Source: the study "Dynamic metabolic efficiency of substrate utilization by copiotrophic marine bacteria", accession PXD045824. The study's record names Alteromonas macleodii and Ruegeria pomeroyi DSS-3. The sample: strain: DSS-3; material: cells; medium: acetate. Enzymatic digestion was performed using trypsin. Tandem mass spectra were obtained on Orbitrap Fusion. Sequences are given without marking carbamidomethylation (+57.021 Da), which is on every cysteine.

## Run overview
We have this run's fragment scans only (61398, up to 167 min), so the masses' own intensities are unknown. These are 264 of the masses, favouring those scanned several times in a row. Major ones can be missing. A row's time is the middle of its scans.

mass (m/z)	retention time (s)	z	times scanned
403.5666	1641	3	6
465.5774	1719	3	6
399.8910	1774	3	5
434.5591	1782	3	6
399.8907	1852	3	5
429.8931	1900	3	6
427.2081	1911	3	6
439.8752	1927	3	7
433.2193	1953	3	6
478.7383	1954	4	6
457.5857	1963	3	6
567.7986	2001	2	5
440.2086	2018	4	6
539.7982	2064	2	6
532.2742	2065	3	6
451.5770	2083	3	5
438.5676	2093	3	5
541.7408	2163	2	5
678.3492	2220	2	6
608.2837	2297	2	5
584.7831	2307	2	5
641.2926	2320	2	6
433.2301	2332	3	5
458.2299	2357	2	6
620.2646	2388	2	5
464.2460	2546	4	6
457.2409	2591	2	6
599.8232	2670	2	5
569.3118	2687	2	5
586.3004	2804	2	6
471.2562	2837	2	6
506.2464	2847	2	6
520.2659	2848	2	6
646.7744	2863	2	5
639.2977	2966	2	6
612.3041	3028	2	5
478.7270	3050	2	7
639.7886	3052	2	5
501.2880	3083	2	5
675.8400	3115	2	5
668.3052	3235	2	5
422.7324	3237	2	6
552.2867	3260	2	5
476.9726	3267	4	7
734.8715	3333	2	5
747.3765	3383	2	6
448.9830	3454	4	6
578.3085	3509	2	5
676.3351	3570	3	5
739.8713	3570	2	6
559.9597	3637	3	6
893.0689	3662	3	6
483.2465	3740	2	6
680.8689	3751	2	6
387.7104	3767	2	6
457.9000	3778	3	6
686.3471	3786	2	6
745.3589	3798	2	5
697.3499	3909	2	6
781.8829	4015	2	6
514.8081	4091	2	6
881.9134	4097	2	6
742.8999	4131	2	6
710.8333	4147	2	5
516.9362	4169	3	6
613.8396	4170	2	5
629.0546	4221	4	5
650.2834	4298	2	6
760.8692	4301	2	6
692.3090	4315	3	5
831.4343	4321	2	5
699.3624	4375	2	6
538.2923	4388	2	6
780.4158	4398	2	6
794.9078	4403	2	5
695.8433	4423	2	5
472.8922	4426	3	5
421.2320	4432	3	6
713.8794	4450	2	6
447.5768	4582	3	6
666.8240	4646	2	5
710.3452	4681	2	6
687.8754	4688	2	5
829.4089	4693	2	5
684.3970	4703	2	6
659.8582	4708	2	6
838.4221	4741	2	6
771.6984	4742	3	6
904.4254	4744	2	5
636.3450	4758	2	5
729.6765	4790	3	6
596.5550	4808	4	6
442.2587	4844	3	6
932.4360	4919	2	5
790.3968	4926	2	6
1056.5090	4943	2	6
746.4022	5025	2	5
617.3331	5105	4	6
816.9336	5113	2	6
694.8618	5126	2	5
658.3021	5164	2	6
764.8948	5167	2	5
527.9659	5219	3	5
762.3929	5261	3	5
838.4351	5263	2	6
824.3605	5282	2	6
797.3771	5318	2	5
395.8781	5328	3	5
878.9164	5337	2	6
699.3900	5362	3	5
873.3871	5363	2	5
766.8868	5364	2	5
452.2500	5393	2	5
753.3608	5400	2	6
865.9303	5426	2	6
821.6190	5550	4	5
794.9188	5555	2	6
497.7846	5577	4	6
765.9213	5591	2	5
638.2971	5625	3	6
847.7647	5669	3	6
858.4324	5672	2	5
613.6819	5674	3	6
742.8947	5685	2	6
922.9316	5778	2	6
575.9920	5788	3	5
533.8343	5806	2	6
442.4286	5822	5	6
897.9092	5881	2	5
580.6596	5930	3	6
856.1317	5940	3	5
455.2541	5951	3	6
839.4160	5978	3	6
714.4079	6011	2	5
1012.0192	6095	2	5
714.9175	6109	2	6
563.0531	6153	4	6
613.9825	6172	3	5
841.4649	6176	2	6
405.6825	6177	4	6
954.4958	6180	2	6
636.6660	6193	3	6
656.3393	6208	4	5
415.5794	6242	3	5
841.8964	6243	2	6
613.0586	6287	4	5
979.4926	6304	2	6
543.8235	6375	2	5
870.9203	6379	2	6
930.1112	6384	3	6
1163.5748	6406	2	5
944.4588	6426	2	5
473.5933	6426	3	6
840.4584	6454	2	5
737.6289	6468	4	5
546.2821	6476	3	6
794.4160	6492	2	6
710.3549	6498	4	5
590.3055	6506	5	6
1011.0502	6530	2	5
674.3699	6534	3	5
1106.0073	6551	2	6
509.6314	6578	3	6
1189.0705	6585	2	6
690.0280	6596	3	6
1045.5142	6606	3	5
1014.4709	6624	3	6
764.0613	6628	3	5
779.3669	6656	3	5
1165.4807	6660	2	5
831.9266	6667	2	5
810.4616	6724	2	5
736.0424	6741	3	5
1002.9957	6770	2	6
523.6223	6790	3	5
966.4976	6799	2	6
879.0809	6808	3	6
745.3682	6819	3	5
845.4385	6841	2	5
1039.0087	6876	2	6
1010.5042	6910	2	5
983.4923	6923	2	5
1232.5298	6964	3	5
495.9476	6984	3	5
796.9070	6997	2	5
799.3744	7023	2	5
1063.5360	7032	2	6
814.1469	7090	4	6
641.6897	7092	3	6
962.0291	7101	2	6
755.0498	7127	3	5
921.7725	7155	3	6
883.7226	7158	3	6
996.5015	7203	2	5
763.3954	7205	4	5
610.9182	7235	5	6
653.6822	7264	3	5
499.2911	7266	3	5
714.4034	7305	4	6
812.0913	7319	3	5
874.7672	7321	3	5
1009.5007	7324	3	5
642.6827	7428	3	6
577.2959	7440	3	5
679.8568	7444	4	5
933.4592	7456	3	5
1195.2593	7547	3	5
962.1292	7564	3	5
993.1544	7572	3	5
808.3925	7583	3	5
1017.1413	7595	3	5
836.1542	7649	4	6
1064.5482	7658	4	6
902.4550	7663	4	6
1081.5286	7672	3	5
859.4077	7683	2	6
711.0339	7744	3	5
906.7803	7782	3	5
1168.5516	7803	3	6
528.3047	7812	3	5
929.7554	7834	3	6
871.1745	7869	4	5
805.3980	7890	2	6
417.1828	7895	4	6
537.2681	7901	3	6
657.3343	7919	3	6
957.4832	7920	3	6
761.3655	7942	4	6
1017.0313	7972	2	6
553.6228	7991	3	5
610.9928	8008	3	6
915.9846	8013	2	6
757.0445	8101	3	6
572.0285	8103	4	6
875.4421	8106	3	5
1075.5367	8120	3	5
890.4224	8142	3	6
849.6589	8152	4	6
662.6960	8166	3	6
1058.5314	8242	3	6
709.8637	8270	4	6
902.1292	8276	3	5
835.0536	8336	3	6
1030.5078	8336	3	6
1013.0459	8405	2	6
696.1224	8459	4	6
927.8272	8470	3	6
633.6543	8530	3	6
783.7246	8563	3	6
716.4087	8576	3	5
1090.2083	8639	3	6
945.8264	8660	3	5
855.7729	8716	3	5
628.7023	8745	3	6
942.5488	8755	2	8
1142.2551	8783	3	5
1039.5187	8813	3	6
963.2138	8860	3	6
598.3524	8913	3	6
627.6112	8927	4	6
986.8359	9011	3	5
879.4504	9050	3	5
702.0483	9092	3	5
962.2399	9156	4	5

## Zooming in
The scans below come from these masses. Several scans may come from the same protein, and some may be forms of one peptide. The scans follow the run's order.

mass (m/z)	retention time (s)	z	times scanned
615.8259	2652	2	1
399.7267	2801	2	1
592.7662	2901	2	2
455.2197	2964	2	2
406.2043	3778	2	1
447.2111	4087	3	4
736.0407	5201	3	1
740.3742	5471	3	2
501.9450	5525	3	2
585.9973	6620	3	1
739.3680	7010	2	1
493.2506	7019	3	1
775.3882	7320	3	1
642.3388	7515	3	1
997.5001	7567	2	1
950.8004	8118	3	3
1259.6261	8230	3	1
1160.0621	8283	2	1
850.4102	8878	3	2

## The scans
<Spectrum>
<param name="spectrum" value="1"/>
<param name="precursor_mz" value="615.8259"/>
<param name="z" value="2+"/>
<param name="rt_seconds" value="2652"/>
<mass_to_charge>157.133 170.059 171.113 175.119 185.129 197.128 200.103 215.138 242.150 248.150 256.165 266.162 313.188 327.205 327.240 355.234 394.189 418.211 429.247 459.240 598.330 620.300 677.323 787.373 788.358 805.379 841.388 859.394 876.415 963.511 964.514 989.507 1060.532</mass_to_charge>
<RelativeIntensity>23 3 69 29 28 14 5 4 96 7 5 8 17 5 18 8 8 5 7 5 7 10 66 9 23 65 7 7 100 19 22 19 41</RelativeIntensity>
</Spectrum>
Peak annotations: 175.119 = y1; 620.300 = y5; 677.323 = y6; 805.379 = y7; 876.415 = y8; 989.507 = y9; 1060.532 = y10; 171.113 = b2; 242.150 = b3; 355.234 = b4; 787.373 = y7-H2O; 788.358 = y7-NH3; 394.189 = y7-H2O²⁺; 859.394 = y8-NH3; 327.240 = a4; 157.133 = AL-CO internal; 185.129 = AL internal; 200.103 = AQ internal; 256.165 = ALA internal; 313.188 = LAQ internal
Interpretation: AVALAQGTTNER
Confidence in the match: 0.99
Protein: Glutamate/aspartate ABC transporter, periplasmic substrate-binding protein (gltI, Q5LQ38)

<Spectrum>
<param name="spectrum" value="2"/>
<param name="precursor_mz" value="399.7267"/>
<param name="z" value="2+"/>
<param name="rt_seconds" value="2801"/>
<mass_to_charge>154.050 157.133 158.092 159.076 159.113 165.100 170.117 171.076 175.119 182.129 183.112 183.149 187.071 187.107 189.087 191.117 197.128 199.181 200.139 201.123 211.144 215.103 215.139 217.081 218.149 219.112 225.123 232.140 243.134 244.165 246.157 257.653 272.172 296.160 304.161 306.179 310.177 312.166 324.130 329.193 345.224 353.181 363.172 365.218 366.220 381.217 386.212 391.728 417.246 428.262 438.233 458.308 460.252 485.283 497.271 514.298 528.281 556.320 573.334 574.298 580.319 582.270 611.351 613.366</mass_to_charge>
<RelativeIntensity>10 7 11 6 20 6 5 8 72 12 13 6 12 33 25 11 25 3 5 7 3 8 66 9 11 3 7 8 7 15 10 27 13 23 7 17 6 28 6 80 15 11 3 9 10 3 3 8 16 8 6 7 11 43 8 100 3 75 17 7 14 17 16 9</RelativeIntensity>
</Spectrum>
Peak annotations: 175.119 = y1; 232.140 = y2; 329.193 = y3; 428.262 = y4; 485.283 = y5; 556.320 = y6; 243.134 = b2; 158.092 = y1-NH3; 312.166 = y3-NH3; 225.123 = b2-H2O; 296.160 = b3-H2O; 353.181 = b4-H2O; 215.139 = a2; 197.128 = VP internal
Interpretation: EIAGVPGR
Confidence in the match: 0.99
Protein: HutD family protein (SPO2147, Q5LRI1)
Likely interfering peptide: ADHPGAAIDVAR, 3+, precursor 398.21. Ions: 187.071 = b2; 246.157 = y2; 324.130 = b3; 345.224 = y3; 460.252 = y4; 573.334 = y5

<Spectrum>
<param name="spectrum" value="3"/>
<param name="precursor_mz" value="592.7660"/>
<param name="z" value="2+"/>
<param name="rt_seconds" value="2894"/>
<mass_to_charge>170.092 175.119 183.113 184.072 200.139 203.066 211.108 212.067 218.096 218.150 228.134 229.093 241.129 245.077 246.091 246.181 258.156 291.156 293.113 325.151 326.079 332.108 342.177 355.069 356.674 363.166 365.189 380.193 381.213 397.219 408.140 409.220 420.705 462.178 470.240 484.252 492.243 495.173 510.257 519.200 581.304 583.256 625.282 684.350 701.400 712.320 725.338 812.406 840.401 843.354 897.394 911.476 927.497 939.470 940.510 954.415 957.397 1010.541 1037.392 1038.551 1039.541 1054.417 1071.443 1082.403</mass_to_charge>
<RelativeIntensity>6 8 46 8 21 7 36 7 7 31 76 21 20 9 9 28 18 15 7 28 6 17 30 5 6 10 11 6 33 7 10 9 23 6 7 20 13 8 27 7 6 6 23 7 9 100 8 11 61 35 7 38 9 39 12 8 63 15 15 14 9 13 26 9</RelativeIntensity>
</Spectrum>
Peak annotations: 218.150 = y2; 381.213 = y3; 510.257 = y4; 625.282 = y5; 712.320 = y6; 843.354 = y7; 957.397 = y8; 1071.443 = y9; 228.134 = b2; 342.177 = b3; 492.243 = y4-H2O; 1054.417 = y9-NH3; 211.108 = b2-NH3; 325.151 = b3-NH3; 200.139 = a2; 203.066 = SD internal; 218.096 = NM-CO internal; 229.093 = NN internal; 245.077 = DE internal; 246.091 = NM internal; 293.113 = EY internal; 332.108 = SDE internal; 408.140 = DEY internal; 495.173 = SDEY internal
Interpretation: LNNMSDEYAK
Confidence in the match: 0.99
Protein: ABC-three component systems C-terminal domain-containing protein (SPO1234, Q5LU24)
Likely interfering peptide: TRPEPMQVVK, 2+, precursor 592.83. Ions: 246.181 = y2; 258.156 = b2; 484.252 = b4; 581.304 = b5; 701.400 = y6; 840.401 = b7; 927.497 = y8; 939.470 = b8

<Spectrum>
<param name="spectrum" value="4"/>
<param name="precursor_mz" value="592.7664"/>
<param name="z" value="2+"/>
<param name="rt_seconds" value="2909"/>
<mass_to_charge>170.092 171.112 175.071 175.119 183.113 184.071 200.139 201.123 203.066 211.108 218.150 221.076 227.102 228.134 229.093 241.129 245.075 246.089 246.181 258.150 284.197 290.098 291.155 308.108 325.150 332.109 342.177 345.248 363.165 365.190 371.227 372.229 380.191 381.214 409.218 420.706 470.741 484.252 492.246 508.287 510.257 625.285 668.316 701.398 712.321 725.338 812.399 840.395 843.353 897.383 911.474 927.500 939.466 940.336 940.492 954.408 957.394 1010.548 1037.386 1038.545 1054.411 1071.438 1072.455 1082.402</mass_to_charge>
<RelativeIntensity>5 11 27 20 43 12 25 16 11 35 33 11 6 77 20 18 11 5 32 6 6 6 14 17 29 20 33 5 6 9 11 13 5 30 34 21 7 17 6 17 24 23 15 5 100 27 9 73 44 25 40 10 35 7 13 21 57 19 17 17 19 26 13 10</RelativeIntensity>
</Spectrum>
The same precursor as scan 3 and at about the same time. Recurring here: that scan's y2, y3, y4, y5, y6, y7, y8 and y9.
Peak annotations: 218.150 = y2; 381.214 = y3; 510.257 = y4; 625.285 = y5; 712.321 = y6; 843.353 = y7; 957.394 = y8; 1071.438 = y9; 228.134 = b2; 342.177 = b3; 201.123 = y2-NH3; 492.246 = y4-H2O; 1054.411 = y9-NH3; 211.108 = b2-NH3; 325.150 = b3-NH3; 200.139 = a2; 175.071 = SD-CO internal; 203.066 = SD internal; 229.093 = NN internal; 245.075 = DE internal; 246.089 = NM internal; 332.109 = SDE internal
Interpretation: LNNMSDEYAK
Confidence in the match: 0.99
Protein: ABC-three component systems C-terminal domain-containing protein (SPO1234, Q5LU24)
Likely interfering peptide: TRPEPMQVVK, 2+, precursor 592.83. Ions: 246.181 = y2; 345.248 = y3; 484.252 = b4; 701.398 = y6; 927.500 = y8; 939.466 = b8; 1038.545 = b9

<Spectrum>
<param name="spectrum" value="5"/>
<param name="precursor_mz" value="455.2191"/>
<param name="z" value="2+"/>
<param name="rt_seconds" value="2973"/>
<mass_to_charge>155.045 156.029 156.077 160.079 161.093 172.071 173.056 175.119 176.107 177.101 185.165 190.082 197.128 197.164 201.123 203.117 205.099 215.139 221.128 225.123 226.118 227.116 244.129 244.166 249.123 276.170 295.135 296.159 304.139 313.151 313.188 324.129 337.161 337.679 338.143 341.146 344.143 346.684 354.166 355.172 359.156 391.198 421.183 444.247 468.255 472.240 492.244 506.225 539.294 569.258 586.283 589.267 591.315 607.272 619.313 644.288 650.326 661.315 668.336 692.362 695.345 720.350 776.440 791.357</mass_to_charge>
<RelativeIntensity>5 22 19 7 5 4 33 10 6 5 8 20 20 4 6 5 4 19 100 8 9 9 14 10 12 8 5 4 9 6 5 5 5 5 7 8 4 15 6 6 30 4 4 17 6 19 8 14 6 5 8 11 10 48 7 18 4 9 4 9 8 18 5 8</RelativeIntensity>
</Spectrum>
Peak annotations: 190.082 = y2; 661.315 = y6; 249.123 = b2; 492.244 = b4; 607.272 = b5; 304.139 = b5²⁺; 720.350 = b6; 172.071 = y2-H2O; 173.056 = y2-NH3; 644.288 = y6-NH3; 791.357 = y7-NH3; 589.267 = b5-H2O; 295.135 = b5-H2O²⁺; 221.128 = a2; 692.362 = a6; 244.129 = KD internal; 276.170 = FK internal; 344.143 = DDI internal; 359.156 = KDD internal; 391.198 = FKD internal; 472.240 = KDDI internal; 506.225 = FKDD internal
Interpretation: TFKDDING
Confidence in the match: 0.95
Protein: NfeD-like C-terminal domain-containing protein (SPO2618, Q5LQ78)

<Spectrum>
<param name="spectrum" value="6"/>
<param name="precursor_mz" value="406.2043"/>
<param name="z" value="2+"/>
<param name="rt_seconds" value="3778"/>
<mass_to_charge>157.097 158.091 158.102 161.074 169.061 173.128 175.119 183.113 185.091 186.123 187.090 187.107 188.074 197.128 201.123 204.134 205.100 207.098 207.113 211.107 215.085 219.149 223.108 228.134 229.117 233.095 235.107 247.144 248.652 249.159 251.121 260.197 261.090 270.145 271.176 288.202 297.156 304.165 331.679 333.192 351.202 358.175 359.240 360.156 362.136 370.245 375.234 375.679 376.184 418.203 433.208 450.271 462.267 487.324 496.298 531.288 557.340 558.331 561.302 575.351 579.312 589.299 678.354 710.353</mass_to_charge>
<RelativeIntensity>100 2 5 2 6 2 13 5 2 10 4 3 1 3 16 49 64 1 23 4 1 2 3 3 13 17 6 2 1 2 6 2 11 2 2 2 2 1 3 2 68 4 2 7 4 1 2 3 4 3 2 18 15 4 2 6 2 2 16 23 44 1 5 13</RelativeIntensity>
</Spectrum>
Peak annotations: 204.134 = y2; 351.202 = y3; 450.271 = y4; 579.312 = y5; 710.353 = y6; 233.095 = b2; 362.136 = b3; 186.123 = y2-H2O; 187.107 = y2-NH3; 333.192 = y3-H2O; 561.302 = y5-H2O; 215.085 = b2-H2O; 205.100 = a2; 201.123 = EV-CO internal; 211.107 = EV-H2O internal; 219.149 = VF-CO internal; 229.117 = EV internal; 247.144 = VF internal; 261.090 = ME internal; 304.165 = VFG internal; 358.175 = EVF-H2O internal; 360.156 = MEV internal; 376.184 = EVF internal; 433.208 = EVFG internal
Interpretation: TMEVFGK
Confidence in the match: 0.99
Protein: Trk system potassium uptake protein TrkA (trkA, Q5LRP2)

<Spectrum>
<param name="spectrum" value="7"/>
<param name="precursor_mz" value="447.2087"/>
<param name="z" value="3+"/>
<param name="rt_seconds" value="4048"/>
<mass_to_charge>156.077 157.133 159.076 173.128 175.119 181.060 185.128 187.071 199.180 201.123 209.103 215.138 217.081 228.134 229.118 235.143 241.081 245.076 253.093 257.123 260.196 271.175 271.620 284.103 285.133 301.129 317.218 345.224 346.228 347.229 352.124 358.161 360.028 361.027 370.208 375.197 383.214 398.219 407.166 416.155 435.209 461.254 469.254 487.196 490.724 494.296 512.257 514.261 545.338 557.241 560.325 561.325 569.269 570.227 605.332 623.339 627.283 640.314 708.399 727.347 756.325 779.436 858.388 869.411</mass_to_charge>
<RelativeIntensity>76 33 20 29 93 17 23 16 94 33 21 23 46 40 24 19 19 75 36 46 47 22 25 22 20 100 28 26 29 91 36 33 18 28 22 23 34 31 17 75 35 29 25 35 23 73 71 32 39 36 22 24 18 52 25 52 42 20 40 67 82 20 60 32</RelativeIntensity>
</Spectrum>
Peak annotations: 260.196 = y2; 347.229 = y3; 494.296 = y4; 623.339 = y5; 301.129 = b2; 416.155 = b3; 487.196 = b4; 605.332 = y5-H2O; 570.227 = b5-H2O
Interpretation: YHDATEEFSLK
Confidence in the match: 0.99
Protein: ABC-three component systems C-terminal domain-containing protein (SPO1234, Q5LU24)

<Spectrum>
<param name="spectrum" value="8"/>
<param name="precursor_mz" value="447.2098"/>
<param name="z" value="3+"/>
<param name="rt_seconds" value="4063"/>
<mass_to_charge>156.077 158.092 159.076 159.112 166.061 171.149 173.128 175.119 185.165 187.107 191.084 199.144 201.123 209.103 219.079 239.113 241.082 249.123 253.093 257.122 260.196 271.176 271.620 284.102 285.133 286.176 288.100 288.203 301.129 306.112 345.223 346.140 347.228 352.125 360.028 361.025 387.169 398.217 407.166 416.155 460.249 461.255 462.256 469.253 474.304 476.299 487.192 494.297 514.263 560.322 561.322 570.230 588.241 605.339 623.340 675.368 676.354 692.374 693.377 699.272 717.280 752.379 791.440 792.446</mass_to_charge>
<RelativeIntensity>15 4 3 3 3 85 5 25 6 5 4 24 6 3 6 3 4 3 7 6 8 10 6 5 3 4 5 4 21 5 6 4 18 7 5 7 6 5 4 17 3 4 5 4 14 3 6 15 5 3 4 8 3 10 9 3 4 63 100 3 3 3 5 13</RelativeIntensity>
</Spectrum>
The same precursor as scan 7 and at about the same time. Recurring here: scan 7's b2, b3, b4, y2, y3, y4 and y5.
Peak annotations: 260.196 = y2; 347.228 = y3; 494.297 = y4; 623.340 = y5; 752.379 = y6; 301.129 = b2; 416.155 = b3; 487.192 = b4; 588.241 = b5; 717.280 = b6; 570.230 = b5-H2O; 699.272 = b6-H2O
Interpretation: YHDATEEFSLK
Confidence in the match: 0.99
Protein: ABC-three component systems C-terminal domain-containing protein (SPO1234, Q5LU24)
Likely interfering peptide: VVSMSVIR, 2+, precursor 445.76. Ions: 175.119 = y1; 199.144 = b2; 286.176 = b3; 288.203 = y2; 474.304 = y4; 605.339 = y5; 692.374 = y6; 791.440 = y7

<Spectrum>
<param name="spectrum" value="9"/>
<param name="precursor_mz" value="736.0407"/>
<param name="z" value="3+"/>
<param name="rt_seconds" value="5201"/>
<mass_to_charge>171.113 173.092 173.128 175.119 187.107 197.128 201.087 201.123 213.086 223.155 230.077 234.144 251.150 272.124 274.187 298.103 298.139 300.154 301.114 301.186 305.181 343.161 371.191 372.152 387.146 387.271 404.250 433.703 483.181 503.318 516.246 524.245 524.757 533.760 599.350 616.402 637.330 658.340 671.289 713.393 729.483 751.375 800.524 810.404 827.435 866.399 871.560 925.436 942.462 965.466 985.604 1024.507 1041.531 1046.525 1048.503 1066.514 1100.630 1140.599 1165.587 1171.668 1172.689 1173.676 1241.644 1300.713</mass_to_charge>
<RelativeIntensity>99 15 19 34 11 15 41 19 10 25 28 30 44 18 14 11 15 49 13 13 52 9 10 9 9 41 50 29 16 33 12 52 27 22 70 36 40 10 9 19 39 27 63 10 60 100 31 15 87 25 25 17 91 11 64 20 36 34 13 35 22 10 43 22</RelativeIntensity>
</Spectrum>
Peak annotations: 175.119 = y1; 274.187 = y2; 387.271 = y3; 599.350 = y5; 713.393 = y6; 827.435 = y7; 942.462 = y8; 1041.531 = y9; 1140.599 = y10; 1241.644 = y11; 251.150 = b2; 524.245 = b5; 637.330 = b6; 751.375 = b7; 866.399 = b8; 433.703 = b8²⁺; 965.466 = b9; 1066.514 = b10; 533.760 = b10²⁺; 1165.587 = b11; 810.404 = y7-NH3; 925.436 = y8-NH3; 1024.507 = y9-NH3; 1048.503 = b10-H2O; 524.757 = b10-H2O²⁺; 223.155 = a2; 173.128 = LS-CO internal; 201.123 = LS internal; 213.086 = PD internal; 230.077 = ND internal; 343.161 = LND internal
Interpretation: HLSGELNDVTVVDNNPDLVR
Confidence in the match: 0.99
Protein: Trk system potassium uptake protein TrkA (trkA, Q5LRP2)
Likely interfering peptide: VAEADNAALLVVASK, 2+, precursor 735.91. Ions: 171.113 = b2; 234.144 = y2; 300.154 = b3; 305.181 = y3; 371.191 = b4; 404.250 = y4; 503.318 = y5; 616.402 = y6; 729.483 = y7; 800.524 = y8; 871.560 = y9; 985.604 = y10; 1100.630 = y11; 1171.668 = y12; 1300.713 = y13

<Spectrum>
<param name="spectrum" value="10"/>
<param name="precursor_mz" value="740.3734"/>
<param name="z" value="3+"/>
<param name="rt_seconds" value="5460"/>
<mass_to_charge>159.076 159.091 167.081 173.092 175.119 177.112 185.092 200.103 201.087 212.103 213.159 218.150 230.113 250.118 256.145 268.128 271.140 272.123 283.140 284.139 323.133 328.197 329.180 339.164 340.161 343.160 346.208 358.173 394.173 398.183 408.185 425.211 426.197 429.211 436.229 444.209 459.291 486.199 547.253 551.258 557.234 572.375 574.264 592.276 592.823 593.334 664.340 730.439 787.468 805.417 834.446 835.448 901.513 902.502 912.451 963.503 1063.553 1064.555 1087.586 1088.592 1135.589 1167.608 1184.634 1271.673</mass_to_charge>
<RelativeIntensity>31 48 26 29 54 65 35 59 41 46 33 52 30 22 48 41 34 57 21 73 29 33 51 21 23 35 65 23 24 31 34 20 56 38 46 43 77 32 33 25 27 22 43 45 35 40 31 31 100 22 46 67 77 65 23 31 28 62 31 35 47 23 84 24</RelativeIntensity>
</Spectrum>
Peak annotations: 218.150 = y2; 346.208 = y3; 459.291 = y4; 572.375 = y5; 730.439 = y7; 787.468 = y8; 901.513 = y9; 1087.586 = y10; 1184.634 = y11; 592.823 = y11²⁺; 1271.673 = y12; 159.076 = b2; 230.113 = b3; 358.173 = b4; 429.211 = b5; 592.276 = b6; 328.197 = y3-H2O; 329.180 = y3-NH3; 1167.608 = y11-NH3; 805.417 = y16-H2O²⁺; 212.103 = b3-H2O; 340.161 = b4-H2O; 574.264 = b6-H2O; 271.140 = AQA internal; 398.183 = PWN internal; 444.209 = PSTAS internal; 159.091 = Imm-W; 1088.592 = y10 isotope
Interpretation: GTAQAYPSTASPWNGGTIIQAK
Confidence in the match: 0.99
Protein: ABC-three component systems C-terminal domain-containing protein (SPO1234, Q5LU24)
Likely interfering peptide: AAEAATQGILDFNR, 2+, precursor 738.87. Ions: 175.119 = y1; 272.123 = b3; 343.160 = b4; 436.229 = y3; 551.258 = y4; 664.340 = y5; 834.446 = y7; 1063.553 = y9

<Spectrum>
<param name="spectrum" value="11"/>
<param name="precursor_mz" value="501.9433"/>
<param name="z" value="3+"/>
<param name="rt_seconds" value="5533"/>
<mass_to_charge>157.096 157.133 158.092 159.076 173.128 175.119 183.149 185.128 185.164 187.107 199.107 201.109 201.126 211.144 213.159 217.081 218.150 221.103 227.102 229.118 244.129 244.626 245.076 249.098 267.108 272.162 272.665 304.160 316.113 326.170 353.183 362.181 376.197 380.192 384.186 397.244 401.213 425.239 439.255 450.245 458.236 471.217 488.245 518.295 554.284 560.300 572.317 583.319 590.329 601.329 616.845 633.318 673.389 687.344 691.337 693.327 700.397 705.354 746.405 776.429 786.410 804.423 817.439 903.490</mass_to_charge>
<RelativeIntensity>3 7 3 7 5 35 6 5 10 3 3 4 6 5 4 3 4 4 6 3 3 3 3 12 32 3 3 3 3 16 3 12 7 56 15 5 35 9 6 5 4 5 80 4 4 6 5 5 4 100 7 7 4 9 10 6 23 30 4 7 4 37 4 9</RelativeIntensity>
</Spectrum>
Peak annotations: 175.119 = y1; 304.160 = y2; 401.213 = y3; 201.109 = y3²⁺; 488.245 = y4; 244.626 = y4²⁺; 601.329 = y5; 700.397 = y6; 267.108 = b2; 380.192 = b3; 590.329 = b5; 705.354 = b6; 353.183 = b6²⁺; 804.423 = b7; 903.490 = b8; 158.092 = y1-NH3; 384.186 = y3-NH3; 471.217 = y4-NH3; 583.319 = y5-H2O; 249.098 = b2-H2O; 362.181 = b3-H2O; 572.317 = b5-H2O; 687.344 = b6-H2O; 786.410 = b7-H2O; 776.429 = a7; 183.149 = LP-CO internal; 185.164 = VI-CO internal; 199.107 = PE-CO internal; 211.144 = LP internal; 213.159 = VI internal; 227.102 = PE internal; 229.118 = ID internal; 326.170 = PID internal; 397.244 = VISP internal; 425.239 = PIDV internal; 439.255 = LPID internal
Interpretation: EHLPIDVVISPER
Confidence in the match: 0.99
Protein: Trk system potassium uptake protein TrkA (trkA, Q5LRP2)

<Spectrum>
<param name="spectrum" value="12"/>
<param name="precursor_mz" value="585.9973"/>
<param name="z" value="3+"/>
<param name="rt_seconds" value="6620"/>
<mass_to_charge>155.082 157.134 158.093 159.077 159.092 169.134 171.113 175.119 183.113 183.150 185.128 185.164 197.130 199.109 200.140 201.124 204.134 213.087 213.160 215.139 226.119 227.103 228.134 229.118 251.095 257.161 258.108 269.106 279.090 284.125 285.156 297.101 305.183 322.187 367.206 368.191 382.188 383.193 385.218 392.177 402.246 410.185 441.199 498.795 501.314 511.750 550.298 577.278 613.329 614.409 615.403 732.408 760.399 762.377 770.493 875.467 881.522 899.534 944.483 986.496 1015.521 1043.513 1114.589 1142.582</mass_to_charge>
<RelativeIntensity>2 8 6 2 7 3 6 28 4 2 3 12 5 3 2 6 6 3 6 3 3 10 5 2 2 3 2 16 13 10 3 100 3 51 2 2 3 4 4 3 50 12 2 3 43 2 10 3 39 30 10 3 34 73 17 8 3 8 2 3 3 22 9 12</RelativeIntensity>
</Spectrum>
Peak annotations: 175.119 = y1; 402.246 = y4; 501.314 = y5; 770.493 = y8; 899.534 = y9; 498.795 = y10²⁺; 385.218 = b3; 613.329 = b5; 760.399 = b6; 986.496 = b8; 1043.513 = b9; 1142.582 = b10; 158.093 = y1-NH3; 257.161 = y2-NH3; 881.522 = y9-H2O; 367.206 = b3-H2O; 368.191 = b3-NH3; 732.408 = a6; 1015.521 = a9; 1114.589 = a10; 171.113 = AV internal; 185.164 = VL-CO internal; 199.109 = PE-CO internal; 201.124 = DI-CO internal; 213.160 = VL internal; 227.103 = PE internal; 228.134 = VGA internal; 229.118 = DI internal; 284.125 = PEG internal; 383.193 = PEGV internal
Interpretation: LRDIDFPEGVLVGAVR
Confidence in the match: 0.99
Protein: Trk system potassium uptake protein TrkA (trkA, Q5LRP2)

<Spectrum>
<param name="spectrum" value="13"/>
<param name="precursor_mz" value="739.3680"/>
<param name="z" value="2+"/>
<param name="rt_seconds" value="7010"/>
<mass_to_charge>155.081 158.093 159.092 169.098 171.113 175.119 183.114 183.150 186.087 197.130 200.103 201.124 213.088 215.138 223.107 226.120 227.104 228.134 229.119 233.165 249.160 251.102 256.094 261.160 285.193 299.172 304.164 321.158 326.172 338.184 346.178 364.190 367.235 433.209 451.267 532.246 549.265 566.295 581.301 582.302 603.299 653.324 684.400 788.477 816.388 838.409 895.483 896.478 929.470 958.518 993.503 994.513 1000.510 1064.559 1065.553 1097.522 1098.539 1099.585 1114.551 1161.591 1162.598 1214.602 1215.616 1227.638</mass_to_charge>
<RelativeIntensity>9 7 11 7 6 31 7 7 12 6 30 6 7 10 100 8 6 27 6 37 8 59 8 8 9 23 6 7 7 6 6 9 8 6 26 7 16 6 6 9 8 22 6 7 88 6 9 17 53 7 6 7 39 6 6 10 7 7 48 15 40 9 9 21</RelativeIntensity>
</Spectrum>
Peak annotations: 175.119 = y1; 338.184 = y2; 451.267 = y3; 566.295 = y4; 653.324 = y5; 816.388 = y6; 929.470 = y7; 1000.510 = y8; 1114.551 = y9; 1227.638 = y10; 251.102 = b2; 364.190 = b3; 549.265 = b5; 158.093 = y1-NH3; 321.158 = y2-NH3; 1097.522 = y9-NH3; 346.178 = b3-H2O; 532.246 = b5-NH3; 223.107 = a2; 186.087 = NA internal; 201.124 = DL-CO internal; 228.134 = LN internal; 229.119 = DL internal; 299.172 = LNA internal
Interpretation: SYLNAIYSDLYR
Confidence in the match: 0.99
Protein: Trk system potassium uptake protein TrkA (trkA, Q5LRP2)

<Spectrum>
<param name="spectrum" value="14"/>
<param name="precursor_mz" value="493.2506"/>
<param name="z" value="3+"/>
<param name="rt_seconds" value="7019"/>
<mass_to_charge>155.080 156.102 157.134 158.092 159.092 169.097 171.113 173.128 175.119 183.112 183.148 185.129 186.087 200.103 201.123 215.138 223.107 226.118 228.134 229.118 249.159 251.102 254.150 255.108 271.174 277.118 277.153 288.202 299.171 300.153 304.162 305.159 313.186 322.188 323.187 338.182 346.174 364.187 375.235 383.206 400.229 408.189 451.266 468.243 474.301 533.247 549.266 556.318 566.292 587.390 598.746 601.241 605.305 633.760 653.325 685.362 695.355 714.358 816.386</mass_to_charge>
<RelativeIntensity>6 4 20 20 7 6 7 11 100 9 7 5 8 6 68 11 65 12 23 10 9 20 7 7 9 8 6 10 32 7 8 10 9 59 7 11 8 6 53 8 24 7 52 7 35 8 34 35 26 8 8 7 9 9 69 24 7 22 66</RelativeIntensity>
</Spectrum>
Same neutral mass as scan 13, at another charge and at about the same time. The peaks in common include scan 13's b3, b5, y1, y2, y3, y4, y5 and y6.
Peak annotations: 175.119 = y1; 338.182 = y2; 451.266 = y3; 566.292 = y4; 653.325 = y5; 816.386 = y6; 251.102 = b2; 364.187 = b3; 549.266 = b5; 158.092 = y1-NH3; 346.174 = b3-H2O; 223.107 = a2; 157.134 = AI-CO internal; 185.129 = AI internal; 186.087 = NA internal; 201.123 = DL-CO internal; 228.134 = LN internal; 229.118 = DL internal; 249.159 = YL-CO internal; 277.153 = YL internal; 299.171 = LNA internal
Interpretation: SYLNAIYSDLYR
Confidence in the match: 0.99
Protein: Trk system potassium uptake protein TrkA (trkA, Q5LRP2)

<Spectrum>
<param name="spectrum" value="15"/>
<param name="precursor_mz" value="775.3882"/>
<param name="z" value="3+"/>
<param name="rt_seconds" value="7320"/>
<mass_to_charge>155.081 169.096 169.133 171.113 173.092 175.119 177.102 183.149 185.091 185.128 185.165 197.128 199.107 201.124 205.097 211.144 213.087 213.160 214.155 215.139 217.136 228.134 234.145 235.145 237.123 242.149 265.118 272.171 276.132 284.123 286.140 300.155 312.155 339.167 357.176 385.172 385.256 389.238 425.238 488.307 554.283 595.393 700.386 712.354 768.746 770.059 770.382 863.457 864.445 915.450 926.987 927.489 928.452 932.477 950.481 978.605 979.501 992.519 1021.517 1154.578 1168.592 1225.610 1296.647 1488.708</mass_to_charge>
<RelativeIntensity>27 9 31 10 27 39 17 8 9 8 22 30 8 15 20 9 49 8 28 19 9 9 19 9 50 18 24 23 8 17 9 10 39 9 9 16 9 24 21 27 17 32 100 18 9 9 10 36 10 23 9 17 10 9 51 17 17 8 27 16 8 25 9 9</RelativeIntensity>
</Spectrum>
Peak annotations: 389.238 = y3; 488.307 = y4; 700.386 = y6; 863.457 = y7; 950.481 = y8; 1021.517 = y9; 1168.592 = y10; 1225.610 = y11; 1296.647 = y12; 173.092 = b2; 932.477 = y8-H2O; 155.081 = b2-H2O; 284.123 = b3-H2O; 385.172 = b4-H2O; 712.354 = b7-H2O; 242.149 = GIA internal; 276.132 = AGF internal; 312.155 = PDV internal; 425.238 = PDVL internal; 554.283 = PDVLE internal
Interpretation: ATETLDVQGIAGFASYPDVLEK
Confidence in the match: 0.90
Protein: Trk system potassium uptake protein TrkA (trkA, Q5LRP2)

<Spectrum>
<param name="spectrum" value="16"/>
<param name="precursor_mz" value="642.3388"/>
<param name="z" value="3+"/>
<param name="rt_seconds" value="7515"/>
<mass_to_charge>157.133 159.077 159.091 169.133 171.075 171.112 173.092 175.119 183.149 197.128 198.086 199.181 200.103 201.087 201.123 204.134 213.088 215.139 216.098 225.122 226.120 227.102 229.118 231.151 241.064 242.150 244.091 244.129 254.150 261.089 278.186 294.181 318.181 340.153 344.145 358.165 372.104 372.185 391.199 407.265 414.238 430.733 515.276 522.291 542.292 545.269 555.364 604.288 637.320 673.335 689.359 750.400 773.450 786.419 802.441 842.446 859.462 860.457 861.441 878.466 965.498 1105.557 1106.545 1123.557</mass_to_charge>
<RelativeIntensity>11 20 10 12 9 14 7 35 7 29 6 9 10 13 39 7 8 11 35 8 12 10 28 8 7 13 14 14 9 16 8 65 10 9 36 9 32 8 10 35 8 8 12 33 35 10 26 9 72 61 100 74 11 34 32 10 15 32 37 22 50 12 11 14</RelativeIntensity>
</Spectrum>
Peak annotations: 294.181 = y2; 407.265 = y3; 204.134 = y3²⁺; 522.291 = y4; 637.320 = y5; 750.400 = y6; 878.466 = y7; 965.498 = y8; 1123.557 = y10; 244.129 = b2; 372.185 = b3; 542.292 = b5; 689.359 = b6; 802.441 = b7; 859.462 = b8; 860.457 = y7-H2O; 861.441 = y7-NH3; 430.733 = y7-H2O²⁺; 1105.557 = y10-H2O; 1106.545 = y10-NH3; 226.120 = b2-H2O; 227.102 = b2-NH3; 842.446 = b8-NH3; 515.276 = b10-H2O²⁺; 159.077 = GT internal; 171.112 = LG internal; 198.086 = SQ-H2O internal; 201.123 = LD-CO internal; 216.098 = SQ internal; 229.118 = LD internal; 242.150 = QL internal; 244.091 = DQ internal; 318.181 = LGF internal; 344.145 = LDD internal
Interpretation: KDQLGFLGTSQLDDLFK
Confidence in the match: 0.99
Protein: ABC-three component systems C-terminal domain-containing protein (SPO1234, Q5LU24)

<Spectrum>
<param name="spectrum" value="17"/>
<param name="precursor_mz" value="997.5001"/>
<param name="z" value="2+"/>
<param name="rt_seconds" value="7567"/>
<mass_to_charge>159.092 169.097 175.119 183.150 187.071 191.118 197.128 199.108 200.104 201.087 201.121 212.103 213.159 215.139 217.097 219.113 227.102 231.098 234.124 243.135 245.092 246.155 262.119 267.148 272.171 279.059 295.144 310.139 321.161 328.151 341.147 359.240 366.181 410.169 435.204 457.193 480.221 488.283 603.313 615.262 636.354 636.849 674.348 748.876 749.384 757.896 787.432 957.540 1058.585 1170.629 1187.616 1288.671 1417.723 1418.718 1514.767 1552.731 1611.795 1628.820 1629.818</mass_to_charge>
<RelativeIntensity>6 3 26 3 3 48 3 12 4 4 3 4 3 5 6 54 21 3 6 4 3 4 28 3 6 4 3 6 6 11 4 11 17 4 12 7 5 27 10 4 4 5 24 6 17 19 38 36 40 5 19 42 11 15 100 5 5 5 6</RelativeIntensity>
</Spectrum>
Peak annotations: 175.119 = y1; 246.155 = y2; 359.240 = y3; 488.283 = y4; 603.313 = y5; 674.348 = y6; 787.432 = y7; 957.540 = y9; 1058.585 = y10; 1187.616 = y11; 1288.671 = y12; 1417.723 = y13; 1514.767 = y14; 757.896 = y14²⁺; 1628.820 = y15; 219.113 = b2; 366.181 = b3; 480.221 = b4; 748.876 = y14-H2O²⁺; 749.384 = y14-NH3²⁺; 1611.795 = y15-NH3; 191.118 = a2; 187.071 = AD internal; 199.108 = PE-CO internal; 212.103 = NP internal; 215.139 = EL-CO internal; 227.102 = PE internal; 231.098 = ET internal; 234.124 = FN-CO internal; 243.135 = EL internal; 262.119 = FN internal; 267.148 = FF-CO internal; 295.144 = FF internal; 310.139 = PET-H2O internal; 328.151 = PET internal; 341.147 = NPE internal; 457.193 = PETE internal; 615.262 = PETETG internal; 1418.718 = y13 isotope; 1629.818 = y15 isotope
Interpretation: AFFNPETETGILADELAR
Confidence in the match: 0.99
Protein: ABC-three component systems C-terminal domain-containing protein (SPO1234, Q5LU24)

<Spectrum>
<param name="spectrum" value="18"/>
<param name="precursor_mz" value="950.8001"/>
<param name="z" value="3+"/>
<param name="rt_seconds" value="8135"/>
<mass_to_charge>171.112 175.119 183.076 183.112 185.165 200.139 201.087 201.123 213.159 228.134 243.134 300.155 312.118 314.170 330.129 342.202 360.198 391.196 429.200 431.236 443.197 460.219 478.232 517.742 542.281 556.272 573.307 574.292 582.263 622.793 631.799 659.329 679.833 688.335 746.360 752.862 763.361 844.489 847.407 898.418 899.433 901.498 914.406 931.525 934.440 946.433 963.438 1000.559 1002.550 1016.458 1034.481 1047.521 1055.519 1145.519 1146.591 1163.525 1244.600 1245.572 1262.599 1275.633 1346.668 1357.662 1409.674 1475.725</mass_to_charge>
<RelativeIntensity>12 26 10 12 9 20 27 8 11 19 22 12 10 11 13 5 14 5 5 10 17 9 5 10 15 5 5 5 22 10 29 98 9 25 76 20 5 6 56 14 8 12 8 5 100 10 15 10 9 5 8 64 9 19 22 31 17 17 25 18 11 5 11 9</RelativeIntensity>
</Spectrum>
Peak annotations: 175.119 = y1; 360.198 = y3; 431.236 = y4; 659.329 = y6; 746.360 = y7; 847.407 = y8; 934.440 = y9; 1047.521 = y10; 1146.591 = y11; 1275.633 = y12; 1346.668 = y13; 1475.725 = y14; 228.134 = b2; 391.196 = b3; 478.232 = b4; 763.361 = b7; 963.438 = b9; 1034.481 = b10; 1163.525 = b11; 1262.599 = b12; 460.219 = b4-H2O; 573.307 = b5-H2O; 574.292 = b5-NH3; 1016.458 = b10-H2O; 1145.519 = b11-H2O; 1245.572 = b12-NH3; 1357.662 = b13-H2O; 200.139 = a2; 171.112 = IG internal; 183.076 = AE-H2O internal; 183.112 = SI-H2O internal; 185.165 = VI-CO internal; 201.087 = AE internal; 201.123 = SI internal; 213.159 = VI internal; 243.134 = IE internal; 300.155 = AEV internal; 312.118 = EAE-H2O internal; 314.170 = IEA internal; 330.129 = EAE internal; 342.202 = EVI internal; 429.200 = EAEV internal
Interpretation: QVYSIGDAEAEVIEAEVLSTSPMAGQR
Confidence in the match: 0.99
Protein: Trk system potassium uptake protein TrkA (trkA, Q5LRP2)

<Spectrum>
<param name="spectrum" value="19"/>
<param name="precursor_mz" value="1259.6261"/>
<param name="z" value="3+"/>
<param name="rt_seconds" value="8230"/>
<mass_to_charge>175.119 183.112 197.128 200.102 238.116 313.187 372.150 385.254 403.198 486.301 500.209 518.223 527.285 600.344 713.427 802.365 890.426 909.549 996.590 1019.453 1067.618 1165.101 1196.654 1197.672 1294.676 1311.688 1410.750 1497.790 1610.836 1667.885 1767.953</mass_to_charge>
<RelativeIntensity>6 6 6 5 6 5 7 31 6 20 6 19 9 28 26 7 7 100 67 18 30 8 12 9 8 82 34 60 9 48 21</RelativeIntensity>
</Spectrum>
Peak annotations: 175.119 = y1; 385.254 = y3; 486.301 = y4; 600.344 = y5; 713.427 = y6; 909.549 = y8; 996.590 = y9; 1067.618 = y10; 1196.654 = y11; 1311.688 = y12; 1410.750 = y13; 1497.790 = y14; 1667.885 = y16; 527.285 = b6; 890.426 = b9; 1019.453 = b10; 1294.676 = y12-NH3; 183.112 = b2-H2O; 197.128 = PV internal; 200.102 = QA internal; 313.187 = AQL internal; 372.150 = DGQA internal; 403.198 = PSAF internal; 518.223 = PSAFD internal
Interpretation: LSAPSAFDTETFMDGQAQLVGLSVDEASPVINTPLR
Confidence in the match: 0.90
Protein: Trk system potassium uptake protein TrkA (trkA, Q5LRP2)

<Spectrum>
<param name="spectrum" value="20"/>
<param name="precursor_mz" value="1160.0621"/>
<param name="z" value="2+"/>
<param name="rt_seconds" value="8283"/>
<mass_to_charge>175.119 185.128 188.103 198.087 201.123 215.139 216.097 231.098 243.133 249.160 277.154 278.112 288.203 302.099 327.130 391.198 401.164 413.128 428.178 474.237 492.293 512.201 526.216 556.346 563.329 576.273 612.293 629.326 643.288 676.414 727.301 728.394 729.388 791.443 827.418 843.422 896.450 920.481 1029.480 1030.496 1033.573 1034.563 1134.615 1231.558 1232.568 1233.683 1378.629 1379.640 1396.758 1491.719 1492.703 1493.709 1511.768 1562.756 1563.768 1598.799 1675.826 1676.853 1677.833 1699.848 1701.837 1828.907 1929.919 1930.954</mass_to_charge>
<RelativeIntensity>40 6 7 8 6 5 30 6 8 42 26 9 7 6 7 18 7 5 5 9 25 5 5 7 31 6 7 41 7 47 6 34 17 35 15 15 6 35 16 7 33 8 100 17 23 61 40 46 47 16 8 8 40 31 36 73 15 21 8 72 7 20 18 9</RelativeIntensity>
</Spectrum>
Peak annotations: 175.119 = y1; 629.326 = y5; 728.394 = y6; 843.422 = y7; 1029.480 = y9; 1231.558 = y11; 1378.629 = y12; 1491.719 = y13; 1562.756 = y14; 1675.826 = y15; 243.133 = b2; 643.288 = b6; 827.418 = b8; 612.293 = y5-NH3; 1929.919 = y18-NH3; 526.216 = b5-H2O; 215.139 = a2; 302.099 = EGD internal; 401.164 = EGDV internal; 1232.568 = y11 isotope; 1379.640 = y12 isotope; 1563.768 = y14 isotope
Interpretation: IEEGDVIAIFAMADDVPEVER isolated at M+1
Confidence in the match: 0.99
Protein: Trk system potassium uptake protein TrkA (trkA, Q5LRP2)

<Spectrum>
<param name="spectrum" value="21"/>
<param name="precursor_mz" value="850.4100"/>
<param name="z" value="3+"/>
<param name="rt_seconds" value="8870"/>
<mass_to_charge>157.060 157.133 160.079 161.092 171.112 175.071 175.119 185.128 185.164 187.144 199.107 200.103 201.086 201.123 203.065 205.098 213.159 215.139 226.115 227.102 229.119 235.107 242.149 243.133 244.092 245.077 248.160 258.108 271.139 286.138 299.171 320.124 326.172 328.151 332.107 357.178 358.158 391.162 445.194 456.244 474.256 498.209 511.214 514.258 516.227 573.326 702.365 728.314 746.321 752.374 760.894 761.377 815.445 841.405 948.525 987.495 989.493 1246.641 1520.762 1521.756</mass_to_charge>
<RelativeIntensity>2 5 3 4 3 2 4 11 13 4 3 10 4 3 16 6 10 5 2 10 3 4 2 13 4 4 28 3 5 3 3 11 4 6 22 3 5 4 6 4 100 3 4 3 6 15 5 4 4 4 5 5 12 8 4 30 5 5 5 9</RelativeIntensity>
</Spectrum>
Peak annotations: 248.160 = y2; 474.256 = y4; 573.326 = y5; 702.365 = y6; 815.445 = y7; 987.495 = y9; 203.065 = b2; 332.107 = b3; 445.194 = b4; 516.227 = b5; 746.321 = b7; 456.244 = y4-H2O; 229.119 = y4-NH3²⁺; 728.314 = b7-H2O; 841.405 = b8-H2O; 175.071 = a2; 157.133 = LA-CO internal; 171.112 = LG internal; 185.128 = LA internal; 187.144 = TI-CO internal; 199.107 = PE-CO internal; 201.086 = AE internal; 205.098 = FG internal; 215.139 = TI internal; 227.102 = PE internal; 242.149 = ALG internal; 243.133 = EL internal; 244.092 = GDA internal; 245.077 = DE internal; 286.138 = LGD internal; 320.124 = FGD internal; 326.172 = EVP internal; 328.151 = PET internal; 357.178 = GDAL internal; 358.158 = DEL internal; 391.162 = AFGD internal
Interpretation: SDELAETIEAFGDALGDLEVPETK
Confidence in the match: 0.90
Protein: ABC-three component systems C-terminal domain-containing protein (SPO1234, Q5LU24)

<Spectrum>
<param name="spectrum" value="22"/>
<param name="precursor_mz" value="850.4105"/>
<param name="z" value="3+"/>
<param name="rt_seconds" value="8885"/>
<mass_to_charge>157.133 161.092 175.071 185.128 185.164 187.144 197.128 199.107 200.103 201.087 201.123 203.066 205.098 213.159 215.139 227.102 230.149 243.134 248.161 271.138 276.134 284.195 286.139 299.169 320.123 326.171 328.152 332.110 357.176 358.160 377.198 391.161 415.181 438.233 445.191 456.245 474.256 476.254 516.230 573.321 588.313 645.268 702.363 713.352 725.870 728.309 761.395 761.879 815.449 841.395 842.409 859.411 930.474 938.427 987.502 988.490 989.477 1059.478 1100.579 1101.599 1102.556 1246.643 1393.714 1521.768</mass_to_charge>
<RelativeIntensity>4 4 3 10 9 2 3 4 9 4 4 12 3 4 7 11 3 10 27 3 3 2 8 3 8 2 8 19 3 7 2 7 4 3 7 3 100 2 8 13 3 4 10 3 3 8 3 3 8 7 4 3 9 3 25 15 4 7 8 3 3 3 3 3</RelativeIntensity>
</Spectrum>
The same precursor as scan 21 and at about the same time. The peaks in common include scan 21's b4, b5, y2, y4, y5, y6, y7 and y9.
Peak annotations: 248.161 = y2; 377.198 = y3; 474.256 = y4; 573.321 = y5; 702.363 = y6; 815.449 = y7; 930.474 = y8; 987.502 = y9; 1100.579 = y10; 203.066 = b2; 332.110 = b3; 445.191 = b4; 516.230 = b5; 645.268 = b6; 859.411 = b8; 1059.478 = b10; 230.149 = y2-H2O; 456.245 = y4-H2O; 728.309 = b7-H2O; 841.395 = b8-H2O; 175.071 = a2; 157.133 = LA-CO internal; 185.128 = LA internal; 187.144 = TI-CO internal; 197.128 = VP internal; 199.107 = PE-CO internal; 201.087 = AE internal; 205.098 = FG internal; 215.139 = TI internal; 227.102 = PE internal; 243.134 = EL internal; 276.134 = AFG internal; 286.139 = LGD internal; 320.123 = FGD internal; 326.171 = EVP internal; 328.152 = PET internal; 357.176 = GDAL internal; 358.160 = DEL internal; 391.161 = AFGD internal; 415.181 = GDLE internal
Interpretation: SDELAETIEAFGDALGDLEVPETK
Confidence in the match: 0.99
Protein: ABC-three component systems C-terminal domain-containing protein (SPO1234, Q5LU24)

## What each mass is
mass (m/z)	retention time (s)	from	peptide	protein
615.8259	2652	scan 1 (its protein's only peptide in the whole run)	AVALAQGTTNER	gltI (rests on one peptide)
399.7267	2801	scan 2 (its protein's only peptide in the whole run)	EIAGVPGR	HutD family protein (Q5LRI1) (rests on one peptide)
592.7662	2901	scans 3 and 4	LNNMSDEYAK	ABC-three component systems C-terminal domain-containing protein (Q5LU24)
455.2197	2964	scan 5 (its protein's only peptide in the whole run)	TFKDDING	NfeD-like C-terminal domain-containing protein (Q5LQ78) (rests on one peptide)
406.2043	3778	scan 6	TMEVFGK	trkA
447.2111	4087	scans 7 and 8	YHDATEEFSLK	ABC-three component systems C-terminal domain-containing protein (Q5LU24)
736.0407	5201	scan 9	HLSGELNDVTVVDNNPDLVR	trkA
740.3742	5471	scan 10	GTAQAYPSTASPWNGGTIIQAK	ABC-three component systems C-terminal domain-containing protein (Q5LU24)
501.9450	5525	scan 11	EHLPIDVVISPER	trkA
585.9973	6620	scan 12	LRDIDFPEGVLVGAVR	trkA
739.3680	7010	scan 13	SYLNAIYSDLYR	trkA
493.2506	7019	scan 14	SYLNAIYSDLYR	trkA
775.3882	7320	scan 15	ATETLDVQGIAGFASYPDVLEK	trkA
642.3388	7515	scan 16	KDQLGFLGTSQLDDLFK	ABC-three component systems C-terminal domain-containing protein (Q5LU24)
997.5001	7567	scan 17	AFFNPETETGILADELAR	ABC-three component systems C-terminal domain-containing protein (Q5LU24)
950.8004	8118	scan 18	QVYSIGDAEAEVIEAEVLSTSPMAGQR	trkA
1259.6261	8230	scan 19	LSAPSAFDTETFMDGQAQLVGLSVDEASPVINTPLR	trkA
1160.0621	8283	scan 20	IEEGDVIAIFAMADDVPEVER isolated at M+1	trkA
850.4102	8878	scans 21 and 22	SDELAETIEAFGDALGDLEVPETK	ABC-three component systems C-terminal domain-containing protein (Q5LU24)

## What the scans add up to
- Scans 3, 4, 7, 8, 10, 16, 17, 21 and 22: 6 peptides of ABC-three component systems C-terminal domain-containing protein (SPO1234, Q5LU24). These scans cover residues 45-66, 79-96, 137-153, 175-198, 213-222 and 251-261 of its 316 residues.
- Scans 6, 9, 11, 12, 13, 14, 15, 18, 19 and 20: 9 peptides of Trk system potassium uptake protein TrkA (trkA, Q5LRP2). These scans cover residues 18-37, 39-60, 103-114, 116-128, 138-173, 222-228, 373-415 and 429-449 of its 458 residues.